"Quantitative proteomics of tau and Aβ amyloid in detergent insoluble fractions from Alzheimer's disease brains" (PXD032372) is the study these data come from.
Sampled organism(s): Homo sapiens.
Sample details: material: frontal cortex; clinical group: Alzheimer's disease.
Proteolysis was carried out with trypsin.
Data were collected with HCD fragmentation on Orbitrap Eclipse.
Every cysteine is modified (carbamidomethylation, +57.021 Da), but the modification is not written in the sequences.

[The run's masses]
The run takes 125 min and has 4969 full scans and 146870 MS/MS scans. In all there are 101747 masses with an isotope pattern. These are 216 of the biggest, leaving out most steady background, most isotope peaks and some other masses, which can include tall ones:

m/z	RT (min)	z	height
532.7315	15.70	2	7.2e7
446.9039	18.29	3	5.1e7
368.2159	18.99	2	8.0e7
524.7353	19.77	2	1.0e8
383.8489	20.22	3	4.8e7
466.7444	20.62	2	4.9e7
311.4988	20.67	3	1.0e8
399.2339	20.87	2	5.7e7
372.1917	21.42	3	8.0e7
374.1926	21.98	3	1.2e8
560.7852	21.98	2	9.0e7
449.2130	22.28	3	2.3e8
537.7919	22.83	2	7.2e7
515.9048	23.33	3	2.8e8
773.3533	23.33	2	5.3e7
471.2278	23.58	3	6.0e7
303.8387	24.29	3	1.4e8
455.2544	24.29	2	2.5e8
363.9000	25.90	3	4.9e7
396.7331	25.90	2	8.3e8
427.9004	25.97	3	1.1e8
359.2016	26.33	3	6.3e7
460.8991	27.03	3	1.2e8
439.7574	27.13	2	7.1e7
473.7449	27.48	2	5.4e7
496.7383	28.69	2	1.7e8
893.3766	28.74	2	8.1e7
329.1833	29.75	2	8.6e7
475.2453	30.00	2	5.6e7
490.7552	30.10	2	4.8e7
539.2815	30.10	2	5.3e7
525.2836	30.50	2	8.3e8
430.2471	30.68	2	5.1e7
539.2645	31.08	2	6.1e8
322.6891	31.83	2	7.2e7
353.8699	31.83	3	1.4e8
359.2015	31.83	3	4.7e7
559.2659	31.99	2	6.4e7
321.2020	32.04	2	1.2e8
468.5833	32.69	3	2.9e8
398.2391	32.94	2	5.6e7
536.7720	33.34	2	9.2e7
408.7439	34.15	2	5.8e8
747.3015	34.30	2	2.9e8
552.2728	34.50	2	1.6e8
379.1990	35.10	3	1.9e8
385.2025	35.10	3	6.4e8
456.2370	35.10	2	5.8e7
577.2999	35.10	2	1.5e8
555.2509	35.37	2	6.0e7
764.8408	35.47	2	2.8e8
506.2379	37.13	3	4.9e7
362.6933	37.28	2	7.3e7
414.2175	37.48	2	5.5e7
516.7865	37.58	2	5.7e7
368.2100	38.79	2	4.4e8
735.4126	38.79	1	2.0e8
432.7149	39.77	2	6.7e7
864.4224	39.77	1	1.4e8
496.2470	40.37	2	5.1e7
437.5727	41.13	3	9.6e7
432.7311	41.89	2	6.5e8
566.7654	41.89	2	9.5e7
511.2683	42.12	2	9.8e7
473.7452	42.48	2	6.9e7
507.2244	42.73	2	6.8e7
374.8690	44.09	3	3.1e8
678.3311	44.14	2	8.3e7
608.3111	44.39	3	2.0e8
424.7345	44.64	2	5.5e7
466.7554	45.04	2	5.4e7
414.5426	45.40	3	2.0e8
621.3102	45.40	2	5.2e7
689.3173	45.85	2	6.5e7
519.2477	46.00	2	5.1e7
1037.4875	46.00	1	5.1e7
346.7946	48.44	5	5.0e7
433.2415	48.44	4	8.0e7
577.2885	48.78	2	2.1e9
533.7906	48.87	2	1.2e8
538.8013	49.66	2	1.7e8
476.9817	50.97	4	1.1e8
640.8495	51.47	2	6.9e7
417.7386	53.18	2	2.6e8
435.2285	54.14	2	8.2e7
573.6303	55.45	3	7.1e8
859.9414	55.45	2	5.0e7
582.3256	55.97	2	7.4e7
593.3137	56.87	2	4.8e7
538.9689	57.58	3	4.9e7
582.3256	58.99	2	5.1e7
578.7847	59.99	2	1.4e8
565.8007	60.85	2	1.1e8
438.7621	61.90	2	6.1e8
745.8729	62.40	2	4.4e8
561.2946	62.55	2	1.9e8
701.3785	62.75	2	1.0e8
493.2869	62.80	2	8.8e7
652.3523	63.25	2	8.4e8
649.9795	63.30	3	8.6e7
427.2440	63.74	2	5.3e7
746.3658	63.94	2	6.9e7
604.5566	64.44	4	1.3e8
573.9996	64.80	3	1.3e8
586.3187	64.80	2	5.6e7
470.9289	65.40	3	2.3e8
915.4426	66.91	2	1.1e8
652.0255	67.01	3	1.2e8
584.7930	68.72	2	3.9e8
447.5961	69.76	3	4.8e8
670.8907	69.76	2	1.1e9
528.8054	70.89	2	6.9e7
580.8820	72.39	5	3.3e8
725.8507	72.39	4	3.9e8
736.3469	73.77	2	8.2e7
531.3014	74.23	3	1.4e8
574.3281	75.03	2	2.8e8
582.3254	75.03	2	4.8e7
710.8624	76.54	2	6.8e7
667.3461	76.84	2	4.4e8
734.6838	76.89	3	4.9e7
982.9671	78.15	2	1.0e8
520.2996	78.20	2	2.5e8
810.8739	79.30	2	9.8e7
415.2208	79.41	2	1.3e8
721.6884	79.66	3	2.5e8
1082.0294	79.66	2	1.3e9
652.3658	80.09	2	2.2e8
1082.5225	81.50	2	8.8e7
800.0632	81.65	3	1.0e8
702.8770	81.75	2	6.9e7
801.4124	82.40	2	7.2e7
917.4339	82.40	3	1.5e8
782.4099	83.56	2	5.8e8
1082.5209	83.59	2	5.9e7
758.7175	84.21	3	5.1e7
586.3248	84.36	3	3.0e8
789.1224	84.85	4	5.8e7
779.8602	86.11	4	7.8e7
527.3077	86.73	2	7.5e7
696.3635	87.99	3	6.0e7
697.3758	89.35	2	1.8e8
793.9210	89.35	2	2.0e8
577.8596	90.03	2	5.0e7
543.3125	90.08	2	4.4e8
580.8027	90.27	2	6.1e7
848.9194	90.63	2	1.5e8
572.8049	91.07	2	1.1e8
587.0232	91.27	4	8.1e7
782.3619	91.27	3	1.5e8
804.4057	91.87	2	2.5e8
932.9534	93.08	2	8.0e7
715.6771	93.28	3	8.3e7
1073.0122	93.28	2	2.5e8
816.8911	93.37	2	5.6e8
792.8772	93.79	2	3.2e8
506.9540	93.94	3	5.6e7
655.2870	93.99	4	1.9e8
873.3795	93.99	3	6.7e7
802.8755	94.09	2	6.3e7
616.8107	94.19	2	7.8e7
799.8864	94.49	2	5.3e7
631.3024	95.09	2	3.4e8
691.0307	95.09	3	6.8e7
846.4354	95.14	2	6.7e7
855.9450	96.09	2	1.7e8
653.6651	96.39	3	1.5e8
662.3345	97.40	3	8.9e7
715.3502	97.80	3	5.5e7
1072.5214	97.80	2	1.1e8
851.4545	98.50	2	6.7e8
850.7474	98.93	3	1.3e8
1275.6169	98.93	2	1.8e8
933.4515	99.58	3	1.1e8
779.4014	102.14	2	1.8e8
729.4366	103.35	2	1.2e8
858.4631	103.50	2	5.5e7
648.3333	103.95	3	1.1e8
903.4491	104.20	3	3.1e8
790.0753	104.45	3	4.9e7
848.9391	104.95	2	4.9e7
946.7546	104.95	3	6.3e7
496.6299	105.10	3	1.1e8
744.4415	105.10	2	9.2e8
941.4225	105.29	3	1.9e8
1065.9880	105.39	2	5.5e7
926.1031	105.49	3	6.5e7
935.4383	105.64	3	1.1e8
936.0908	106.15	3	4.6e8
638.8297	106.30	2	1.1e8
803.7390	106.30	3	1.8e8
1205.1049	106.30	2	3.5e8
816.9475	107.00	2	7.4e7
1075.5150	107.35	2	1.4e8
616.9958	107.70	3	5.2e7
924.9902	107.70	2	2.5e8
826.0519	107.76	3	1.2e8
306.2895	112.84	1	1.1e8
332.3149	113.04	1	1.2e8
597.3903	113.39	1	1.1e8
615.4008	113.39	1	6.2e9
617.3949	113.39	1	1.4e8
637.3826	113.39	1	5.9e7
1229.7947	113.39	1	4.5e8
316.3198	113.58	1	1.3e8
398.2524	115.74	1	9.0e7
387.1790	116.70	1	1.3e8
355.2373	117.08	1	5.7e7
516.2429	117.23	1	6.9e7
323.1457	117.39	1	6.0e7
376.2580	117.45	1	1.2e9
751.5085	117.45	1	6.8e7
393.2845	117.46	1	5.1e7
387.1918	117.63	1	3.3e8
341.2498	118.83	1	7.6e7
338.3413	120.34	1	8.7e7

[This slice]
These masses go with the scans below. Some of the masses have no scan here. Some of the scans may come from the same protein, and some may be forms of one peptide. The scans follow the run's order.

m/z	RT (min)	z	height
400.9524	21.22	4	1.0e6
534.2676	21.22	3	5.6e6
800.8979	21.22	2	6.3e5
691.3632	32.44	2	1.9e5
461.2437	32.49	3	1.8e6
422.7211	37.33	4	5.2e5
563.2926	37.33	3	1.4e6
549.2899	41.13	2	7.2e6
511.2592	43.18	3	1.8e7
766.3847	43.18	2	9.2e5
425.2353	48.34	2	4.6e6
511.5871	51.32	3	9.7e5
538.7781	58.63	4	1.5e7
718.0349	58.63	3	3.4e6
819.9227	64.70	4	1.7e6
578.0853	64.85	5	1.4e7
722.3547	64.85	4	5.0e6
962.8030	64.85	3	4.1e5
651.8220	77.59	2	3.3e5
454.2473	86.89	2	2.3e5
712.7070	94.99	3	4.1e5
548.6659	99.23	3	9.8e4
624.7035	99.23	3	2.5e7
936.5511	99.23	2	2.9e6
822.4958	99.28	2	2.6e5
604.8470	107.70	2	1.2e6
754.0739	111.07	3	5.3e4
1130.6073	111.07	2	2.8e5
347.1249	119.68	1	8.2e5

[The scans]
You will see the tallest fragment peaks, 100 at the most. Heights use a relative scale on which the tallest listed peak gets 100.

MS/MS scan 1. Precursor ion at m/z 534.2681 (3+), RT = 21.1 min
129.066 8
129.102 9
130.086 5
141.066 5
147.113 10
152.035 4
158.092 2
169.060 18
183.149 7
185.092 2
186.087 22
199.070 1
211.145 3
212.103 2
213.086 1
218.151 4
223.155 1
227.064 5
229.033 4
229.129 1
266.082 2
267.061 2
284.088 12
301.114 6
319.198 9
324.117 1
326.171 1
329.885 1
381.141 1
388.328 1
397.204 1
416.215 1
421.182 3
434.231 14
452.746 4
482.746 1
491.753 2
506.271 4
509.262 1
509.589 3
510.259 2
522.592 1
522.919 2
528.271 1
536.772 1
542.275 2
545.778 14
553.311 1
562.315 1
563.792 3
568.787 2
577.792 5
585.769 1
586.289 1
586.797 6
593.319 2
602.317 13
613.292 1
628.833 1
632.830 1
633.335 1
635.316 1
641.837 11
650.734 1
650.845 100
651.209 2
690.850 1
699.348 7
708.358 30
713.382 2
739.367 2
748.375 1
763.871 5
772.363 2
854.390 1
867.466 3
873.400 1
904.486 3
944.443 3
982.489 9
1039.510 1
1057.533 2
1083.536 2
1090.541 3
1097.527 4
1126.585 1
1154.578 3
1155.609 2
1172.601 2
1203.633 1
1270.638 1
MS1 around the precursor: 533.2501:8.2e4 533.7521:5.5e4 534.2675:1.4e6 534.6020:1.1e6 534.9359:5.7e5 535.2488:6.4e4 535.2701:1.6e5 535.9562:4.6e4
Leading candidate: GQDPLADRGEKDTAK (confidence 99%)
Protein: Major vault protein (MVP, Q14764)
Identified fragments: 129.10 y1-H2O; 130.09 y1-NH3; 147.11 y1; 158.09 a2; 169.06 b2-NH3; 183.15 PL-CO internal; 185.09 DP-CO internal; 186.09 b2; 211.15 PL internal; 213.09 DP internal; 218.15 y2; 284.09 b3-NH3; 301.11 b3; 319.20 y3; 326.17 DPL internal; 381.14 b4-NH3; 397.20 DPLA internal; 416.22 y4-H2O; 434.23 y12(3+); 452.75 y8(2+); 510.26 y9(2+); 528.27 precursor-H2O(3+); 536.77 y10-H2O(2+); 545.78 y10(2+); 553.31 PLADR internal; 562.32 y5; 593.32 y11-H2O(2+); 602.32 y11(2+); 641.84 y12-H2O(2+); 650.85 y12(2+); 699.35 y13-H2O(2+); 708.36 y13(2+); 748.38 y7; 763.87 y14-NH3(2+); 904.49 y8; 1090.54 y10; 1203.63 y11

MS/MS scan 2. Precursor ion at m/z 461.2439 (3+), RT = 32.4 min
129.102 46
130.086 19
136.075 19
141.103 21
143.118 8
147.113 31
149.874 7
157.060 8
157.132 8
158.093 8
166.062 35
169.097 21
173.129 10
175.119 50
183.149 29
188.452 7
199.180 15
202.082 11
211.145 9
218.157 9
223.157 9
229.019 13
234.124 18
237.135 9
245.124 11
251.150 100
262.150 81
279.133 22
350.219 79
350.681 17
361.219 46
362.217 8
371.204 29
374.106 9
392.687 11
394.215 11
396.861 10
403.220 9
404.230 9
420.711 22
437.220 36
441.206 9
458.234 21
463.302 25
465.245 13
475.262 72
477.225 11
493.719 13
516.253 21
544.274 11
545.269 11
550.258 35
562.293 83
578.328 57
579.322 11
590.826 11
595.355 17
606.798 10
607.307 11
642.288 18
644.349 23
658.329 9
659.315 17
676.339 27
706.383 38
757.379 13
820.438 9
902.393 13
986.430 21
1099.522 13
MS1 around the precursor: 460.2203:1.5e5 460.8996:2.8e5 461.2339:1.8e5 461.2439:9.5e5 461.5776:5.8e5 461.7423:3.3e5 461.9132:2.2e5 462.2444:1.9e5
Leading candidate: IHVLDQNSNVSR (confidence 99%)
Protein: Major vault protein (MVP, Q14764)
Identified fragments: 158.09 y1-NH3; 175.12 y1; 202.08 NS internal; 223.16 a2; 237.14 HV internal; 245.12 y2-NH3; 251.15 b2; 262.15 y2; 350.22 b3; 361.22 y3; 458.23 y4-NH3; 463.30 b4; 465.25 HVLD internal; 475.26 y4; 545.27 y5-NH3; 562.29 y5; 578.33 b5; 658.33 y6-H2O; 659.32 y6-NH3; 676.34 y6; 706.38 b6; 902.39 y8-NH3

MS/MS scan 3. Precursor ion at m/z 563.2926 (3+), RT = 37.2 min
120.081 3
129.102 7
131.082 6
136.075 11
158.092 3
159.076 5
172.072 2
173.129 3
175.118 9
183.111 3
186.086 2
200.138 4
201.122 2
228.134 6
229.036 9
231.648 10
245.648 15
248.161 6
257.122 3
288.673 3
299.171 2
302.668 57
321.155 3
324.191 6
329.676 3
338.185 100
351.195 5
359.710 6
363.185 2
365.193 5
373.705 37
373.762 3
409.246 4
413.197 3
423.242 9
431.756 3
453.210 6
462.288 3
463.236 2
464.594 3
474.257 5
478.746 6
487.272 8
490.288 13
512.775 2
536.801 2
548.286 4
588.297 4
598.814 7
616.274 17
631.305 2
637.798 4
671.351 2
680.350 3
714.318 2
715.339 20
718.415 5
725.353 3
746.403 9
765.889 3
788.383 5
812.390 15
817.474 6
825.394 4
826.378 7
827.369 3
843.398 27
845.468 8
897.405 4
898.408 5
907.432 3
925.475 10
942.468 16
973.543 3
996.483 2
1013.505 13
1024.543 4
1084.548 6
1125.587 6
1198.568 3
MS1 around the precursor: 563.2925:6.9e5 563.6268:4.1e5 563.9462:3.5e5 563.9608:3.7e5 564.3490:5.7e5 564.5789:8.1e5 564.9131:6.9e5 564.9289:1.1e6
Leading candidate: RVPHNAAVQVYDYR (confidence 99%)
Protein: Major vault protein (MVP, Q14764)
Identified fragments: 136.08 immonium Y; 158.09 y1-NH3; 175.12 y1; 186.09 NA internal; 200.14 VQ-CO internal; 228.13 VQ internal; 245.65 b4(2+); 257.12 NAA internal; 299.17 AVQ internal; 302.67 b5(2+); 321.16 y2-NH3; 329.68 b6-NH3(2+); 338.19 y2; 365.19 b7-NH3(2+); 373.71 b7(2+); 413.20 y6-H2O(2+); 423.24 b8(2+); 453.21 y3; 487.27 b9(2+); 490.29 b4; 536.80 b10(2+); 616.27 y4; 715.34 y5; 718.42 a7; 746.40 b7; 817.47 a8; 825.39 y6-H2O; 826.38 y6-NH3; 843.40 y6; 845.47 b8; 942.47 y7; 973.54 b9; 996.48 y8-NH3; 1013.51 y8; 1084.55 y9; 1198.57 y10

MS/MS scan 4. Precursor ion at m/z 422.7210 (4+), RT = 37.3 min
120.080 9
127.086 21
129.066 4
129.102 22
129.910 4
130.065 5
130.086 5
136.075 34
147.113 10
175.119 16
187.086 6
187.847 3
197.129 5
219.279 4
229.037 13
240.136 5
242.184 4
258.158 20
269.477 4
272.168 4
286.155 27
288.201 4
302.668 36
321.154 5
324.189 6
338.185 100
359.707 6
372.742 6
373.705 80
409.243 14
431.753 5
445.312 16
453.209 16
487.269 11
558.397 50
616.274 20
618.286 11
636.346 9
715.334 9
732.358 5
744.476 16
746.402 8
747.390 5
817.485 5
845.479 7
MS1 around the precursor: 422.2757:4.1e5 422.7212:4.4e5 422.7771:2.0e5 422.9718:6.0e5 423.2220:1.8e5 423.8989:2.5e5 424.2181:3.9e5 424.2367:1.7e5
Same neutral mass as scan 3, at another charge and at about the same time. Shared peaks include that scan's b7(2+), b8, b9(2+), y1, y2, y3, y4 and y5.
Leading candidate: RVPHNAAVQVYDYR (confidence 99%)
Protein: Major vault protein (MVP, Q14764)
Identified fragments: 120.08 b2-NH3(2+); 136.08 immonium Y; 175.12 y1; 197.13 VP internal; 302.67 b5(2+); 321.15 y2-NH3; 338.19 y2; 373.71 b7(2+); 453.21 y3; 487.27 b9(2+); 616.27 y4; 715.33 y5; 746.40 b7; 845.48 b8

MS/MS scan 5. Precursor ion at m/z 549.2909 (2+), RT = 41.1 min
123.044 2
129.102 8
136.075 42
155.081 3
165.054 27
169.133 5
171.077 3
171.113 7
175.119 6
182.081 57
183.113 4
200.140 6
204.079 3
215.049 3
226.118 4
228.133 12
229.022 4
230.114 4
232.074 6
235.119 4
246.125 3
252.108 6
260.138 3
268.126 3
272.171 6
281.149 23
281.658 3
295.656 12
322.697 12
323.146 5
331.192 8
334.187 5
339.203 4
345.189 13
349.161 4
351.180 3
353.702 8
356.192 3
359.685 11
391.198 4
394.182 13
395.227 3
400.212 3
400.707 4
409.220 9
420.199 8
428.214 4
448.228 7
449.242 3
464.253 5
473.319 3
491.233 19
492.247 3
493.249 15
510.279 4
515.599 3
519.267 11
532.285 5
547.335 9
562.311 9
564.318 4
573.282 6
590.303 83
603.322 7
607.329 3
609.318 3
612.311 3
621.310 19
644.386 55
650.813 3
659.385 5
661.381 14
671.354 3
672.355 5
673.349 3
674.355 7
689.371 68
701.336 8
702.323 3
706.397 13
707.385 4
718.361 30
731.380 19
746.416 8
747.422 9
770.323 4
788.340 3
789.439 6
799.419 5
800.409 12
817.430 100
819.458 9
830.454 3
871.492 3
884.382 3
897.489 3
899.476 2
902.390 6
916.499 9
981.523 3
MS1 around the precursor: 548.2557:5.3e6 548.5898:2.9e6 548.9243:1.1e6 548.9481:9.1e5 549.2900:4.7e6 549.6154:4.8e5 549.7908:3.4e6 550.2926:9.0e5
Leading candidate: VPHNAAVQVY (confidence 99%)
Protein: Major vault protein (MVP, Q14764)
Identified fragments: 136.08 immonium Y; 169.13 a2; 171.11 AV internal; 182.08 y1; 200.14 VQ-CO internal; 228.13 VQ internal; 235.12 PH internal; 252.11 HN internal; 260.14 b5(2+); 281.15 y2; 295.66 b6(2+); 323.15 HNA internal; 334.19 b3; 345.19 b7(2+); 349.16 PHN internal; 356.19 NAAV internal; 391.20 y3-H2O; 394.18 HNAA internal; 400.21 b8-H2O(2+); 400.71 b8-NH3(2+); 409.22 b8(2+); 420.20 PHNA internal; 448.23 b4; 491.23 PHNAA internal; 519.27 b5; 562.31 a6; 573.28 b6-NH3; 590.30 b6; 661.38 a7; 689.37 b7; 789.44 a8; 799.42 b8-H2O; 800.41 b8-NH3; 817.43 b8; 899.48 b9-NH3; 916.50 b9

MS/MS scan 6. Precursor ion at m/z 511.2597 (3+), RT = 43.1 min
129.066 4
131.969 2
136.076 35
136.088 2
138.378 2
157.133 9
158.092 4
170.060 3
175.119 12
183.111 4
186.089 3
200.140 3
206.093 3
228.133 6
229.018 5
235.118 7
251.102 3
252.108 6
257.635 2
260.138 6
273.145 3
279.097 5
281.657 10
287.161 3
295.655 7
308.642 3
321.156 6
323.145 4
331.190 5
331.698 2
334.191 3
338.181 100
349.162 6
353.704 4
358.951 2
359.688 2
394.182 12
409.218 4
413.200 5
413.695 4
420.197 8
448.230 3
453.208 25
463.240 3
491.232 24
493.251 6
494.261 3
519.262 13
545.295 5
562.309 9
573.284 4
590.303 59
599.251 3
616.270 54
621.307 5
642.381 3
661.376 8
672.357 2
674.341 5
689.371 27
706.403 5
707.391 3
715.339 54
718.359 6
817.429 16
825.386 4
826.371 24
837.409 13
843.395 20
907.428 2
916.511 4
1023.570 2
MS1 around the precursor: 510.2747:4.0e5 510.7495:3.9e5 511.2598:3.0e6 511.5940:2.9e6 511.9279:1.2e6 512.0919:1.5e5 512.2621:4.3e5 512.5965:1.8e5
Compared with scan 4, the neutral mass is about 156.10 Da lighter. Recurring here: that scan's y1, y2, y3, y4 and y5. Moved by the same mass, divided by the ion's charge: that scan's b7 to 590.30 (b6 here), b7(2+) to 295.66 (b6(2+) here), b8 to 689.37 (b7 here), b9(2+) to 409.22 (b8(2+) here).
Leading candidate: VPHNAAVQVYDYR (confidence 99%)
Protein: Major vault protein (MVP, Q14764)
Identified fragments: 136.08 immonium Y; 158.09 y1-NH3; 175.12 y1; 200.14 VQ-CO internal; 228.13 VQ internal; 235.12 PH internal; 251.10 YD-CO internal; 252.11 HN internal; 260.14 b5(2+); 279.10 YD internal; 295.66 b6(2+); 308.64 y4(2+); 321.16 y2-NH3; 323.15 HNA internal; 338.18 y2; 349.16 PHN internal; 394.18 HNAA internal; 409.22 b8(2+); 413.20 y6-H2O(2+); 420.20 PHNA internal; 448.23 b4; 453.21 y3; 491.23 PHNAA internal; 519.26 b5; 562.31 a6; 590.30 b6; 599.25 y4-NH3; 616.27 y4; 661.38 a7; 689.37 b7; 715.34 y5; 817.43 b8; 825.39 y6-H2O; 826.37 y6-NH3; 843.40 y6

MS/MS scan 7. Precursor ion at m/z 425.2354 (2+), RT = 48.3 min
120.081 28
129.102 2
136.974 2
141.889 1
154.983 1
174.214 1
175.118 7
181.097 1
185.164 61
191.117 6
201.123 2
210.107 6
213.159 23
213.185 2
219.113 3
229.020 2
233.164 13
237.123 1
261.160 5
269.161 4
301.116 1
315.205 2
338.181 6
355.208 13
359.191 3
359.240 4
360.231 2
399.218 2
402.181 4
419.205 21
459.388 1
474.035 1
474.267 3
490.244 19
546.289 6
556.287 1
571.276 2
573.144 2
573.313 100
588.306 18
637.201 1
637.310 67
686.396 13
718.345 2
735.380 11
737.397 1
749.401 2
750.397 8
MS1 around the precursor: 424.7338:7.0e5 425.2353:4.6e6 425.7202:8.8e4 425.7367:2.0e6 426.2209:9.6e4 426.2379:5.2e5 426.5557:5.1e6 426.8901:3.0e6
Leading candidate: VLFAPM(ox)R (confidence 99%)
Protein: Major vault protein (MVP, Q14764)
Identified fragments: 120.08 immonium F; 175.12 y1; 185.16 a2; 191.12 FA-CO internal; 213.16 b2; 219.11 FA internal; 233.16 LF-CO internal; 261.16 LF internal; 355.21 y3-CH4SO; 360.23 b3; 402.18 y3-NH3; 419.21 y3; 490.24 y4; 573.31 y5-CH4SO; 637.31 y5; 686.40 y6-CH4SO; 750.40 y6

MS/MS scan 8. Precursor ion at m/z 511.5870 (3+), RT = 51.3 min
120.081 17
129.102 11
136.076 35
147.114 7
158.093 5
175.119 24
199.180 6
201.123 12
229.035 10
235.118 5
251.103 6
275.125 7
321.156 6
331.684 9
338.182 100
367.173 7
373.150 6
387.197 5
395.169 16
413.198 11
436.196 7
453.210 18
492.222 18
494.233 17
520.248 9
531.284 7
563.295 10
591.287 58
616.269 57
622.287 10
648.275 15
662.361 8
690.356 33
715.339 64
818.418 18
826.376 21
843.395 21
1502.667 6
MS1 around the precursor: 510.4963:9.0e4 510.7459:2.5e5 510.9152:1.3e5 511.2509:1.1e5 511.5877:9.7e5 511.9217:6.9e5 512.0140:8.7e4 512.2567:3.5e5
Against scan 6, this peptide measures about 0.98 Da heavier. Shared peaks include that scan's y1, y2, y3, y4, y5 and y6. Moved by the same mass: that scan's b5 to 520.25, b6 to 591.29, b7 to 690.36, b8 to 818.42.
Leading candidate: VPHN(deam)AAVQVYDYR (confidence 90%)
Protein: Major vault protein (MVP, Q14764)
Identified fragments: 136.08 immonium Y; 158.09 y1-NH3; 175.12 y1; 235.12 PH internal; 321.16 y2-NH3; 338.18 y2; 395.17 HN(deam)AA internal; 413.20 y6-H2O(2+); 453.21 y3; 492.22 PHN(deam)AA internal; 520.25 b5; 563.30 a6; 591.29 b6; 616.27 y4; 662.36 a7; 690.36 b7; 715.34 y5; 818.42 b8; 826.38 y6-NH3; 843.40 y6

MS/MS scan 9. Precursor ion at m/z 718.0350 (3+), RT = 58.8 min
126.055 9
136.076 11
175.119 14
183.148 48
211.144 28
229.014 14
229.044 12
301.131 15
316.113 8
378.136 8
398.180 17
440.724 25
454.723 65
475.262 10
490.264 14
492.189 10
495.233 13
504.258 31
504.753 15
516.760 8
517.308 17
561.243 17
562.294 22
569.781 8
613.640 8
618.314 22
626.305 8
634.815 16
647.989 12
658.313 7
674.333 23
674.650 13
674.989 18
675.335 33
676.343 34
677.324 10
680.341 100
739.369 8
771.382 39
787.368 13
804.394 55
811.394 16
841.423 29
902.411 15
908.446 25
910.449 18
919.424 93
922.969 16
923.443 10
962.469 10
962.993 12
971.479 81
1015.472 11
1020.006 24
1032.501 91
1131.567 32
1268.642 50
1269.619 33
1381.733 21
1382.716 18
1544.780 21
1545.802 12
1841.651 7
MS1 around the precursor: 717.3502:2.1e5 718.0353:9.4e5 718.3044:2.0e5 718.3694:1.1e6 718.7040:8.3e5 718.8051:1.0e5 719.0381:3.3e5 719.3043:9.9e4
Relative to scan 2, this peptide measures about 770.37 Da heavier. The peaks in common include scan 2's y1, y4, y5 and y6. Moved by the same mass: scan 2's y2 to 1032.50 (y9 here), y3 to 1131.57 (y10 here).
Leading candidate: IPPYHYIHVLDQNSNVSR (confidence 99%)
Protein: Major vault protein (MVP, Q14764)
Identified fragments: 136.08 immonium Y; 175.12 y1; 183.15 a2; 211.14 b2; 301.13 YH internal; 398.18 PYH internal; 475.26 y4; 495.23 PPYH internal; 516.76 y9(2+); 561.24 PYHY internal; 562.29 y5; 626.31 y11-NH3(2+); 634.82 y11(2+); 647.99 y16(3+); 674.33 PYHYI internal; 676.34 y6; 680.34 y17(3+); 771.38 b6; 787.37 y7-NH3; 804.39 y7; 841.42 y14(2+); 919.42 y8; 962.47 y16-H2O(2+); 971.48 y16(2+); 1015.47 y9-NH3; 1020.01 y17(2+); 1032.50 y9; 1131.57 y10; 1268.64 y11; 1544.78 y13

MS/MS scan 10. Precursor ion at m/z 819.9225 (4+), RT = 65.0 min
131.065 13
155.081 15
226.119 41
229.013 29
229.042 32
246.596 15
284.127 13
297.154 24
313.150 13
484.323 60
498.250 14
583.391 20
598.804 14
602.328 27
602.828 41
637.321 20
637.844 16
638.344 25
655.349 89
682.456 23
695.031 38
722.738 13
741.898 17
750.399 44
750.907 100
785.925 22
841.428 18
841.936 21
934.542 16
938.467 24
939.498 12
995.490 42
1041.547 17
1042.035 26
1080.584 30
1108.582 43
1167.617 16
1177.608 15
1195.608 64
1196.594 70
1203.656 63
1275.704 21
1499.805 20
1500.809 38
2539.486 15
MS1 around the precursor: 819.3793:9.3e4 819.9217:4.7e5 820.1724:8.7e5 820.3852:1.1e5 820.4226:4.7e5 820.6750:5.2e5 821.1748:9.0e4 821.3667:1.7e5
Leading candidate: RVASGPSPGEGISPQSAQAPQAPGDN(deam)HVVPVLR (confidence 85%)
Protein: Major vault protein (MVP, Q14764)
Identified fragments: 155.08 GP internal; 226.12 PQ internal; 284.13 PGE internal; 297.15 QAP internal; 313.15 SPQ internal; 484.32 y4; 498.25 b11(2+); 583.39 y5; 602.33 y11(2+); 637.84 y12(2+); 638.34 y12(2+) M+1; 655.35 b7; 682.46 y6; 741.90 y14-NH3(2+); 750.40 y14(2+); 785.93 y15(2+); 841.43 y16-NH3(2+); 841.94 y16-NH3(2+) M+1; 934.54 y8; 938.47 b10; 995.49 b11; 1041.55 y20(2+); 1080.58 a12; 1108.58 b12; 1167.62 a13; 1177.61 b13-H2O; 1195.61 b13; 1203.66 y11; 1499.81 y14

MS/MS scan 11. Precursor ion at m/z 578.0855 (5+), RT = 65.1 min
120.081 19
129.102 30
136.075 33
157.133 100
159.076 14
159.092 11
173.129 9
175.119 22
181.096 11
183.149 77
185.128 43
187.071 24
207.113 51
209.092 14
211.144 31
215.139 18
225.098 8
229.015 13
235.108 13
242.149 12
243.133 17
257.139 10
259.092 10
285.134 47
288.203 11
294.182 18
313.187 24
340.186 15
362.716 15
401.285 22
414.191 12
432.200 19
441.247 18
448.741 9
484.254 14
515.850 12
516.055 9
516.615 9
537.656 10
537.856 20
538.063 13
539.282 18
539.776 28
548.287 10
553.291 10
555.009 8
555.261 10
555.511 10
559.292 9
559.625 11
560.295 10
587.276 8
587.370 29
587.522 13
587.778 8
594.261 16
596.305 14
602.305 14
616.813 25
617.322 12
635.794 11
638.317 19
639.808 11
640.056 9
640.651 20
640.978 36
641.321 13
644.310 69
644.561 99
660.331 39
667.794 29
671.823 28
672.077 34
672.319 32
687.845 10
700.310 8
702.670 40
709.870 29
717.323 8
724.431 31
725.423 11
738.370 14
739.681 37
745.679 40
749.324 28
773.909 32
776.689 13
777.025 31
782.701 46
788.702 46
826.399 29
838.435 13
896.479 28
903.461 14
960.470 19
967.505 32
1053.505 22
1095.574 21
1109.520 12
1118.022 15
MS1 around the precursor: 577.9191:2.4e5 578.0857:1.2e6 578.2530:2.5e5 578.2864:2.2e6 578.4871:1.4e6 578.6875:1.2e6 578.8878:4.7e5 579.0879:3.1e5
Leading candidate: ALQPLEEGEDEEKVSHQAGDHWLIR (confidence 99%)
Protein: Major vault protein (MVP, Q14764)
Identified fragments: 157.13 a2; 159.08 EG-CO internal; 159.09 immonium W; 175.12 y1; 183.15 PL-CO internal; 185.13 b2; 187.07 EG internal; 211.14 PL internal; 215.14 LE-CO internal; 225.10 SH internal; 242.15 y5(3+); 243.13 LE internal; 259.09 EE internal; 288.20 y2; 294.18 y4(2+); 313.19 b3; 340.19 PLE internal; 362.72 y5(2+); 401.29 y3; 448.74 y7(2+); 484.25 y8(2+); 539.28 y9-H2O(2+); 539.78 y9-NH3(2+); 548.29 y9(2+); 559.29 y14(3+); 559.63 y14(3+) M+1; 587.37 y4; 602.31 y15(3+); 616.81 y10(2+); 640.65 y16(3+); 660.33 y11(2+); 702.67 y18(3+); 709.87 y12(2+); 724.43 y5; 745.68 y19(3+); 773.91 y13(2+); 788.70 y20(3+); 826.40 y21(3+); 838.44 b8; 896.48 y7; 960.47 b17(2+); 967.51 y8; 1053.51 y18(2+); 1095.57 y9; 1109.52 y19-NH3(2+); 1118.02 y19(2+)

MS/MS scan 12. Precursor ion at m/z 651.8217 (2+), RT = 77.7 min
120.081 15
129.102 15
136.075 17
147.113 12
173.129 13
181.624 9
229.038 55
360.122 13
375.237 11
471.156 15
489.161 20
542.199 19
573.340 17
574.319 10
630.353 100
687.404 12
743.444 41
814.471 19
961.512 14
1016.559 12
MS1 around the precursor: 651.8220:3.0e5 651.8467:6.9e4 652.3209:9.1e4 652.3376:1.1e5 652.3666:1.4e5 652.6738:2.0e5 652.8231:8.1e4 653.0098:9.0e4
Leading candidate: (pyro)-QM(ox)TEAIGPSTIR (confidence 90%)
Protein: Major vault protein (MVP, Q14764)
Identified fragments: 360.12 b3; 471.16 b4-H2O; 489.16 b4; 542.20 b5-H2O; 573.34 y5; 630.35 y6; 743.44 y7; 814.47 y8

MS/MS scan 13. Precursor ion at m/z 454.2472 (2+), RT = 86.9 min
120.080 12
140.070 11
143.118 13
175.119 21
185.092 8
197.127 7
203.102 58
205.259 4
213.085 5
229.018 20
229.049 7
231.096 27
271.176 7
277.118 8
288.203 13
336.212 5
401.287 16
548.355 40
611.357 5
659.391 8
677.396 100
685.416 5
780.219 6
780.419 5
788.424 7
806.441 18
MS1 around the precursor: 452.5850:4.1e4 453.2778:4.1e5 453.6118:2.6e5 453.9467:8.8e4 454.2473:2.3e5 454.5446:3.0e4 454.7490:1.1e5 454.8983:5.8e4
Leading candidate: TEEFIIR (confidence 99%)
Protein: Major vault protein (MVP, Q14764)
Identified fragments: 120.08 immonium F; 175.12 y1; 203.10 a2; 213.09 b2-H2O; 231.10 b2; 271.18 y2-NH3; 277.12 EF internal; 288.20 y2; 401.29 y3; 548.36 y4; 659.39 y5-H2O; 677.40 y5; 788.42 y6-H2O; 806.44 y6

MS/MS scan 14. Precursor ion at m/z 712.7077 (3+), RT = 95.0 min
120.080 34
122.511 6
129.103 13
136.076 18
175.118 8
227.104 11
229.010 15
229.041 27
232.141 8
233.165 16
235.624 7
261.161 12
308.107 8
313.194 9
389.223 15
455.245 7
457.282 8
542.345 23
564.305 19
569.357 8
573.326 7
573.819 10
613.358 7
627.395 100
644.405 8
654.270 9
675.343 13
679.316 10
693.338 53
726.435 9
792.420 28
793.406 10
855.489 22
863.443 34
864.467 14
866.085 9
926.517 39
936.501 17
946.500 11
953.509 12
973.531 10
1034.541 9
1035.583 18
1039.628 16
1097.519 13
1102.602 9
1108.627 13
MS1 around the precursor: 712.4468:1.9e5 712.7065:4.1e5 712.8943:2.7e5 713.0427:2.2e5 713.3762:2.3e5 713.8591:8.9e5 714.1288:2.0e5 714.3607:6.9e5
Leading candidate: KELLELEALSM(ox)AVESTGTAK (confidence 90%)
Protein: Major vault protein (MVP, Q14764)
Identified fragments: 129.10 y1-H2O; 455.25 b8-NH3(2+); 564.31 y6; 613.36 b5; 675.34 y7-H2O; 693.34 y7; 726.44 b6; 792.42 y8; 855.49 b7; 863.44 y9; 926.52 b8; 1097.52 y11; 1108.63 b10-H2O

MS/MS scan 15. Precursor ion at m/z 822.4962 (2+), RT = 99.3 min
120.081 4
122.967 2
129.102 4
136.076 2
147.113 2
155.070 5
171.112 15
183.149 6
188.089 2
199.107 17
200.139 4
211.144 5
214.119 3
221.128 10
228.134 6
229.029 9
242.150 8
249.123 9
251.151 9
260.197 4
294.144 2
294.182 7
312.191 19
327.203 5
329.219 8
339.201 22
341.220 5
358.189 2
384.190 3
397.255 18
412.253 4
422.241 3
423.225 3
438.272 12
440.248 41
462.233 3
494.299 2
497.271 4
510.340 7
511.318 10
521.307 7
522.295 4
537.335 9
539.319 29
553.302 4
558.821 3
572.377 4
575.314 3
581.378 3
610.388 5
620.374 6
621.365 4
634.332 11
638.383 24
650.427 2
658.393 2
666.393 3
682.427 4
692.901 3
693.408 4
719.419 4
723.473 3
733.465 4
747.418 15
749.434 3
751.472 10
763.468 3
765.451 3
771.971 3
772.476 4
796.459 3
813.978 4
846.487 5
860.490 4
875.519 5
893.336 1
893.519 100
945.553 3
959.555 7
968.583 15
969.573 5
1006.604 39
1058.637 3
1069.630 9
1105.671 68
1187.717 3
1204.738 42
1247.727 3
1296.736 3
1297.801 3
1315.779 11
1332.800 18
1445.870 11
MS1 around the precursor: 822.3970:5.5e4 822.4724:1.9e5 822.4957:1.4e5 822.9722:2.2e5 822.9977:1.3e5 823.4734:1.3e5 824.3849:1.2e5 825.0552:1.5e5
Leading candidate: TPLQVVLPNTALHLK (confidence 99%)
Protein: Major vault protein (MVP, Q14764)
Identified fragments: 129.10 y1-H2O; 147.11 y1; 171.11 a2; 183.15 PL-CO internal; 199.11 b2; 200.14 QV-CO internal; 211.14 PL internal; 228.13 QV internal; 242.15 LQ internal; 251.15 LH internal; 260.20 y2; 294.18 b3-H2O; 312.19 b3; 327.20 QVV internal; 339.20 PLQ internal; 341.22 LQV internal; 384.19 PNTA internal; 397.26 y3; 412.25 a4; 422.24 b4-H2O; 423.23 b4-NH3; 438.27 PLQV internal; 440.25 b4; 497.27 PNTAL internal; 510.34 y4; 521.31 b5-H2O; 522.30 b5-NH3; 537.34 PLQVV internal; 539.32 b5; 581.38 y5; 610.39 a6; 620.37 b6-H2O; 621.37 b6-NH3; 634.33 PNTALH internal; 638.38 b6; 650.43 PLQVVL internal; 658.39 y12-NH3(2+); 682.43 y6; 692.90 b13(2+); 693.41 b13(2+) M+1; 723.47 a7; 733.47 b7-H2O; 749.43 b14(2+); 751.47 b7; 771.97 y14(2+); 772.48 y14(2+) M+1; 796.46 y7; 813.98 precursor-NH3(2+); 875.52 y8-H2O; 893.52 y8; 1006.60 y9; 1105.67 y10; 1187.72 y11-NH3; 1204.74 y11; 1247.73 b12; 1315.78 y12-NH3; 1332.80 y12; 1445.87 y13

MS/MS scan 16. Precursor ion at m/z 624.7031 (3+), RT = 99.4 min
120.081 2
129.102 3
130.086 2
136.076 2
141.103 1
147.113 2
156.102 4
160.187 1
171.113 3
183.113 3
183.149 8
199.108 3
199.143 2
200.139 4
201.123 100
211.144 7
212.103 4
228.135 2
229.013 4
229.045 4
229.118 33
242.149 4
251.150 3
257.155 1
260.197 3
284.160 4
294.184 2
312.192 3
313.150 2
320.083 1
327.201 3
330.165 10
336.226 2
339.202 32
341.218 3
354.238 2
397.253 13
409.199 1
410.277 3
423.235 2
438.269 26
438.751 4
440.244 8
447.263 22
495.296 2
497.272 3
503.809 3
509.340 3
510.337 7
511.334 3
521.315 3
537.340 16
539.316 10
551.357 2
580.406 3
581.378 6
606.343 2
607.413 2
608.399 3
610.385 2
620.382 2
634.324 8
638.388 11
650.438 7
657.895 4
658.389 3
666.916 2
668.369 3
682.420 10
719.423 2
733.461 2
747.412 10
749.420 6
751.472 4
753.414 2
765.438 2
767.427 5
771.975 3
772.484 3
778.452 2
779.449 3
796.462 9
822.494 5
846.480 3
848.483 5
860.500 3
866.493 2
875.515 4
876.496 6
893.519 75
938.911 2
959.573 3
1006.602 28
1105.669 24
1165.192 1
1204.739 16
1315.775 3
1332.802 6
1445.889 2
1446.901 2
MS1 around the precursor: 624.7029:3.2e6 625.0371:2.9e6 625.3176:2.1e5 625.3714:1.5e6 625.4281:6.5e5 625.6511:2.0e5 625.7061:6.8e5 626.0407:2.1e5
Compared with scan 15, the neutral mass is about 228.11 Da heavier. Shared peaks include that scan's y7, y8, y9, y10, y11, y12, y13 and y14(2+). Shifted by that mass: that scan's b4 to 668.37 (b6 here), b5 to 767.43 (b7 here), b6 to 866.49 (b8 here).
Leading candidate: DITPLQVVLPNTALHLK (confidence 99%)
Protein: Major vault protein (MVP, Q14764)
Identified fragments: 129.10 y1-H2O; 130.09 y1-NH3; 147.11 y1; 171.11 TP-CO internal; 183.15 PL-CO internal; 199.11 TP internal; 199.14 VV internal; 200.14 QV-CO internal; 201.12 a2; 211.14 PL internal; 212.10 PN internal; 228.14 QV internal; 229.12 b2; 242.15 LQ internal; 251.15 LH internal; 260.20 y2; 312.19 ITP internal; 313.15 PNT internal; 327.20 QVV internal; 330.17 b3; 339.20 PLQ internal; 341.22 LQV internal; 397.25 y3; 423.24 TALH internal; 438.27 PLQV internal; 438.75 y8-NH3(2+); 447.26 y8(2+); 495.30 y9-NH3(2+); 497.27 PNTAL internal; 503.81 y9(2+); 510.34 y4; 537.34 PLQVV internal; 581.38 y5; 657.90 y12-H2O(2+); 658.39 y12-NH3(2+); 666.92 y12(2+); 668.37 b6; 682.42 y6; 749.42 b7-H2O; 767.43 b7; 771.98 y14(2+); 778.45 y7-H2O; 779.45 y7-NH3; 796.46 y7; 822.49 y15(2+); 848.48 b8-H2O; 866.49 b8; 875.52 y8-H2O; 876.50 y8-NH3; 893.52 y8; 1006.60 y9; 1105.67 y10; 1204.74 y11; 1315.78 y12-NH3; 1332.80 y12; 1445.89 y13; 1446.90 y13 M+1

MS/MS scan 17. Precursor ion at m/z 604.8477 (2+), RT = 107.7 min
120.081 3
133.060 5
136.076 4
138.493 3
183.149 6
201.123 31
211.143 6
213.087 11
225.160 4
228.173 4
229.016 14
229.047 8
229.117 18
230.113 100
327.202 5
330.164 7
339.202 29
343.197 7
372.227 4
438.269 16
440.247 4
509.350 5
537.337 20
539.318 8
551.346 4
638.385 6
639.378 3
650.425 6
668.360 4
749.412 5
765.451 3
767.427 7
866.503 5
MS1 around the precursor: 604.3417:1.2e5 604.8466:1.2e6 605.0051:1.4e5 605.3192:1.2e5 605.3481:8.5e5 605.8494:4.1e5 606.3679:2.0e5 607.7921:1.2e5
Against scan 16, this peptide measures about 663.41 Da lighter. The peaks in common include scan 16's b2, b3, b6, b7 and b8. Moved by the same mass: scan 16's y7 to 133.06 (y1 here), y8 to 230.11 (y2 here), y9 to 343.20 (y3 here).
Leading candidate: DITPLQVVLPN (confidence 99%)
Protein: Major vault protein (MVP, Q14764)
Identified fragments: 133.06 y1; 183.15 PL-CO internal; 201.12 a2; 211.14 PL internal; 213.09 y2-NH3; 229.12 b2; 230.11 y2; 327.20 QVV internal; 330.16 b3; 339.20 PLQ internal; 343.20 y3; 438.27 PLQV internal; 440.25 TPLQ internal; 537.34 PLQVV internal; 650.43 PLQVVL internal; 668.36 b6; 749.41 b7-H2O; 765.45 y7-NH3; 767.43 b7; 866.50 b8

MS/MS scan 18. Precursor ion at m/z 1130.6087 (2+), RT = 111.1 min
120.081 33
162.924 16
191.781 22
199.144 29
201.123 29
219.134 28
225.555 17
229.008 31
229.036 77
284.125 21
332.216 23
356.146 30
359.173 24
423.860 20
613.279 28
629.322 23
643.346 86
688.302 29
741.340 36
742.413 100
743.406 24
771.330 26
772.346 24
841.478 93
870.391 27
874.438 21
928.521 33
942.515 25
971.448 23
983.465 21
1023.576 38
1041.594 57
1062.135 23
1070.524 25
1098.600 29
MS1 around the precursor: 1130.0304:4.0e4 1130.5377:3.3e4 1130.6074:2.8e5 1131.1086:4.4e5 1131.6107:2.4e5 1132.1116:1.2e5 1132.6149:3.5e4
Leading candidate: VVFGPELVSLGPEEQFTVLSL (confidence 90%)
Protein: Major vault protein (MVP, Q14764)
Identified fragments: 120.08 immonium F; 199.14 b2; 201.12 y2-H2O; 219.13 y2; 284.13 GPE internal; 332.22 y3; 356.15 PEE internal; 629.32 b6; 742.41 b7; 841.48 b8; 928.52 b9; 1023.58 b10-H2O; 1041.59 b10; 1098.60 b11

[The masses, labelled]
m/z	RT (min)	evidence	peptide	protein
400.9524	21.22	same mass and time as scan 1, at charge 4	GQDPLADRGEKDTAK	MVP
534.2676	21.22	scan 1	GQDPLADRGEKDTAK	MVP
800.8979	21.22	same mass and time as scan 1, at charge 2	GQDPLADRGEKDTAK	MVP
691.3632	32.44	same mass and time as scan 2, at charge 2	IHVLDQNSNVSR	MVP
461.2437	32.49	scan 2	IHVLDQNSNVSR	MVP
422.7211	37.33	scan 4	RVPHNAAVQVYDYR	MVP
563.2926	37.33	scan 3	RVPHNAAVQVYDYR	MVP
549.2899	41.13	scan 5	VPHNAAVQVY	MVP
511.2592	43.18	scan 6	VPHNAAVQVYDYR	MVP
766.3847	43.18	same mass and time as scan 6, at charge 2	VPHNAAVQVYDYR	MVP
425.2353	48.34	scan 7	VLFAPM(ox)R	MVP
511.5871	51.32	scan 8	VPHN(deam)AAVQVYDYR	MVP
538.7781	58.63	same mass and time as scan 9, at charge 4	IPPYHYIHVLDQNSNVSR	MVP
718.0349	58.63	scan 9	IPPYHYIHVLDQNSNVSR	MVP
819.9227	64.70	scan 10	RVASGPSPGEGISPQSAQAPQAPGDN(deam)HVVPVLR	MVP
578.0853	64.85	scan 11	ALQPLEEGEDEEKVSHQAGDHWLIR	MVP
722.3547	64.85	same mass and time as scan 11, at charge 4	ALQPLEEGEDEEKVSHQAGDHWLIR	MVP
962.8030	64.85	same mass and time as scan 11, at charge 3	ALQPLEEGEDEEKVSHQAGDHWLIR	MVP
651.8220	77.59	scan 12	(pyro)-QM(ox)TEAIGPSTIR	MVP
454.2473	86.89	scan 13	TEEFIIR	MVP
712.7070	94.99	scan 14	KELLELEALSM(ox)AVESTGTAK	MVP
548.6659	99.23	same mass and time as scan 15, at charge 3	TPLQVVLPNTALHLK	MVP
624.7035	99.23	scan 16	DITPLQVVLPNTALHLK	MVP
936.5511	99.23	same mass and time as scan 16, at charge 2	DITPLQVVLPNTALHLK	MVP
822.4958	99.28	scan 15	TPLQVVLPNTALHLK	MVP
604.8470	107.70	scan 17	DITPLQVVLPN	MVP
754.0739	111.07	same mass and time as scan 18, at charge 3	VVFGPELVSLGPEEQFTVLSL	MVP
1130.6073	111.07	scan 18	VVFGPELVSLGPEEQFTVLSL	MVP
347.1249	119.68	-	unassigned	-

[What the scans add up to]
- Scans 1, 2, 3, 4, 5, 6, 7, 8, 9, 10, 11, 12, 13, 14, 15, 16, 17 and 18: 16 peptides of Major vault protein (MVP, Q14764). These scans cover residues 3-27, 43-49, 108-124, 336-360, 430-444, 461-474, 480-500, 704-723, 797-808 and 861-893 of its 893 residues.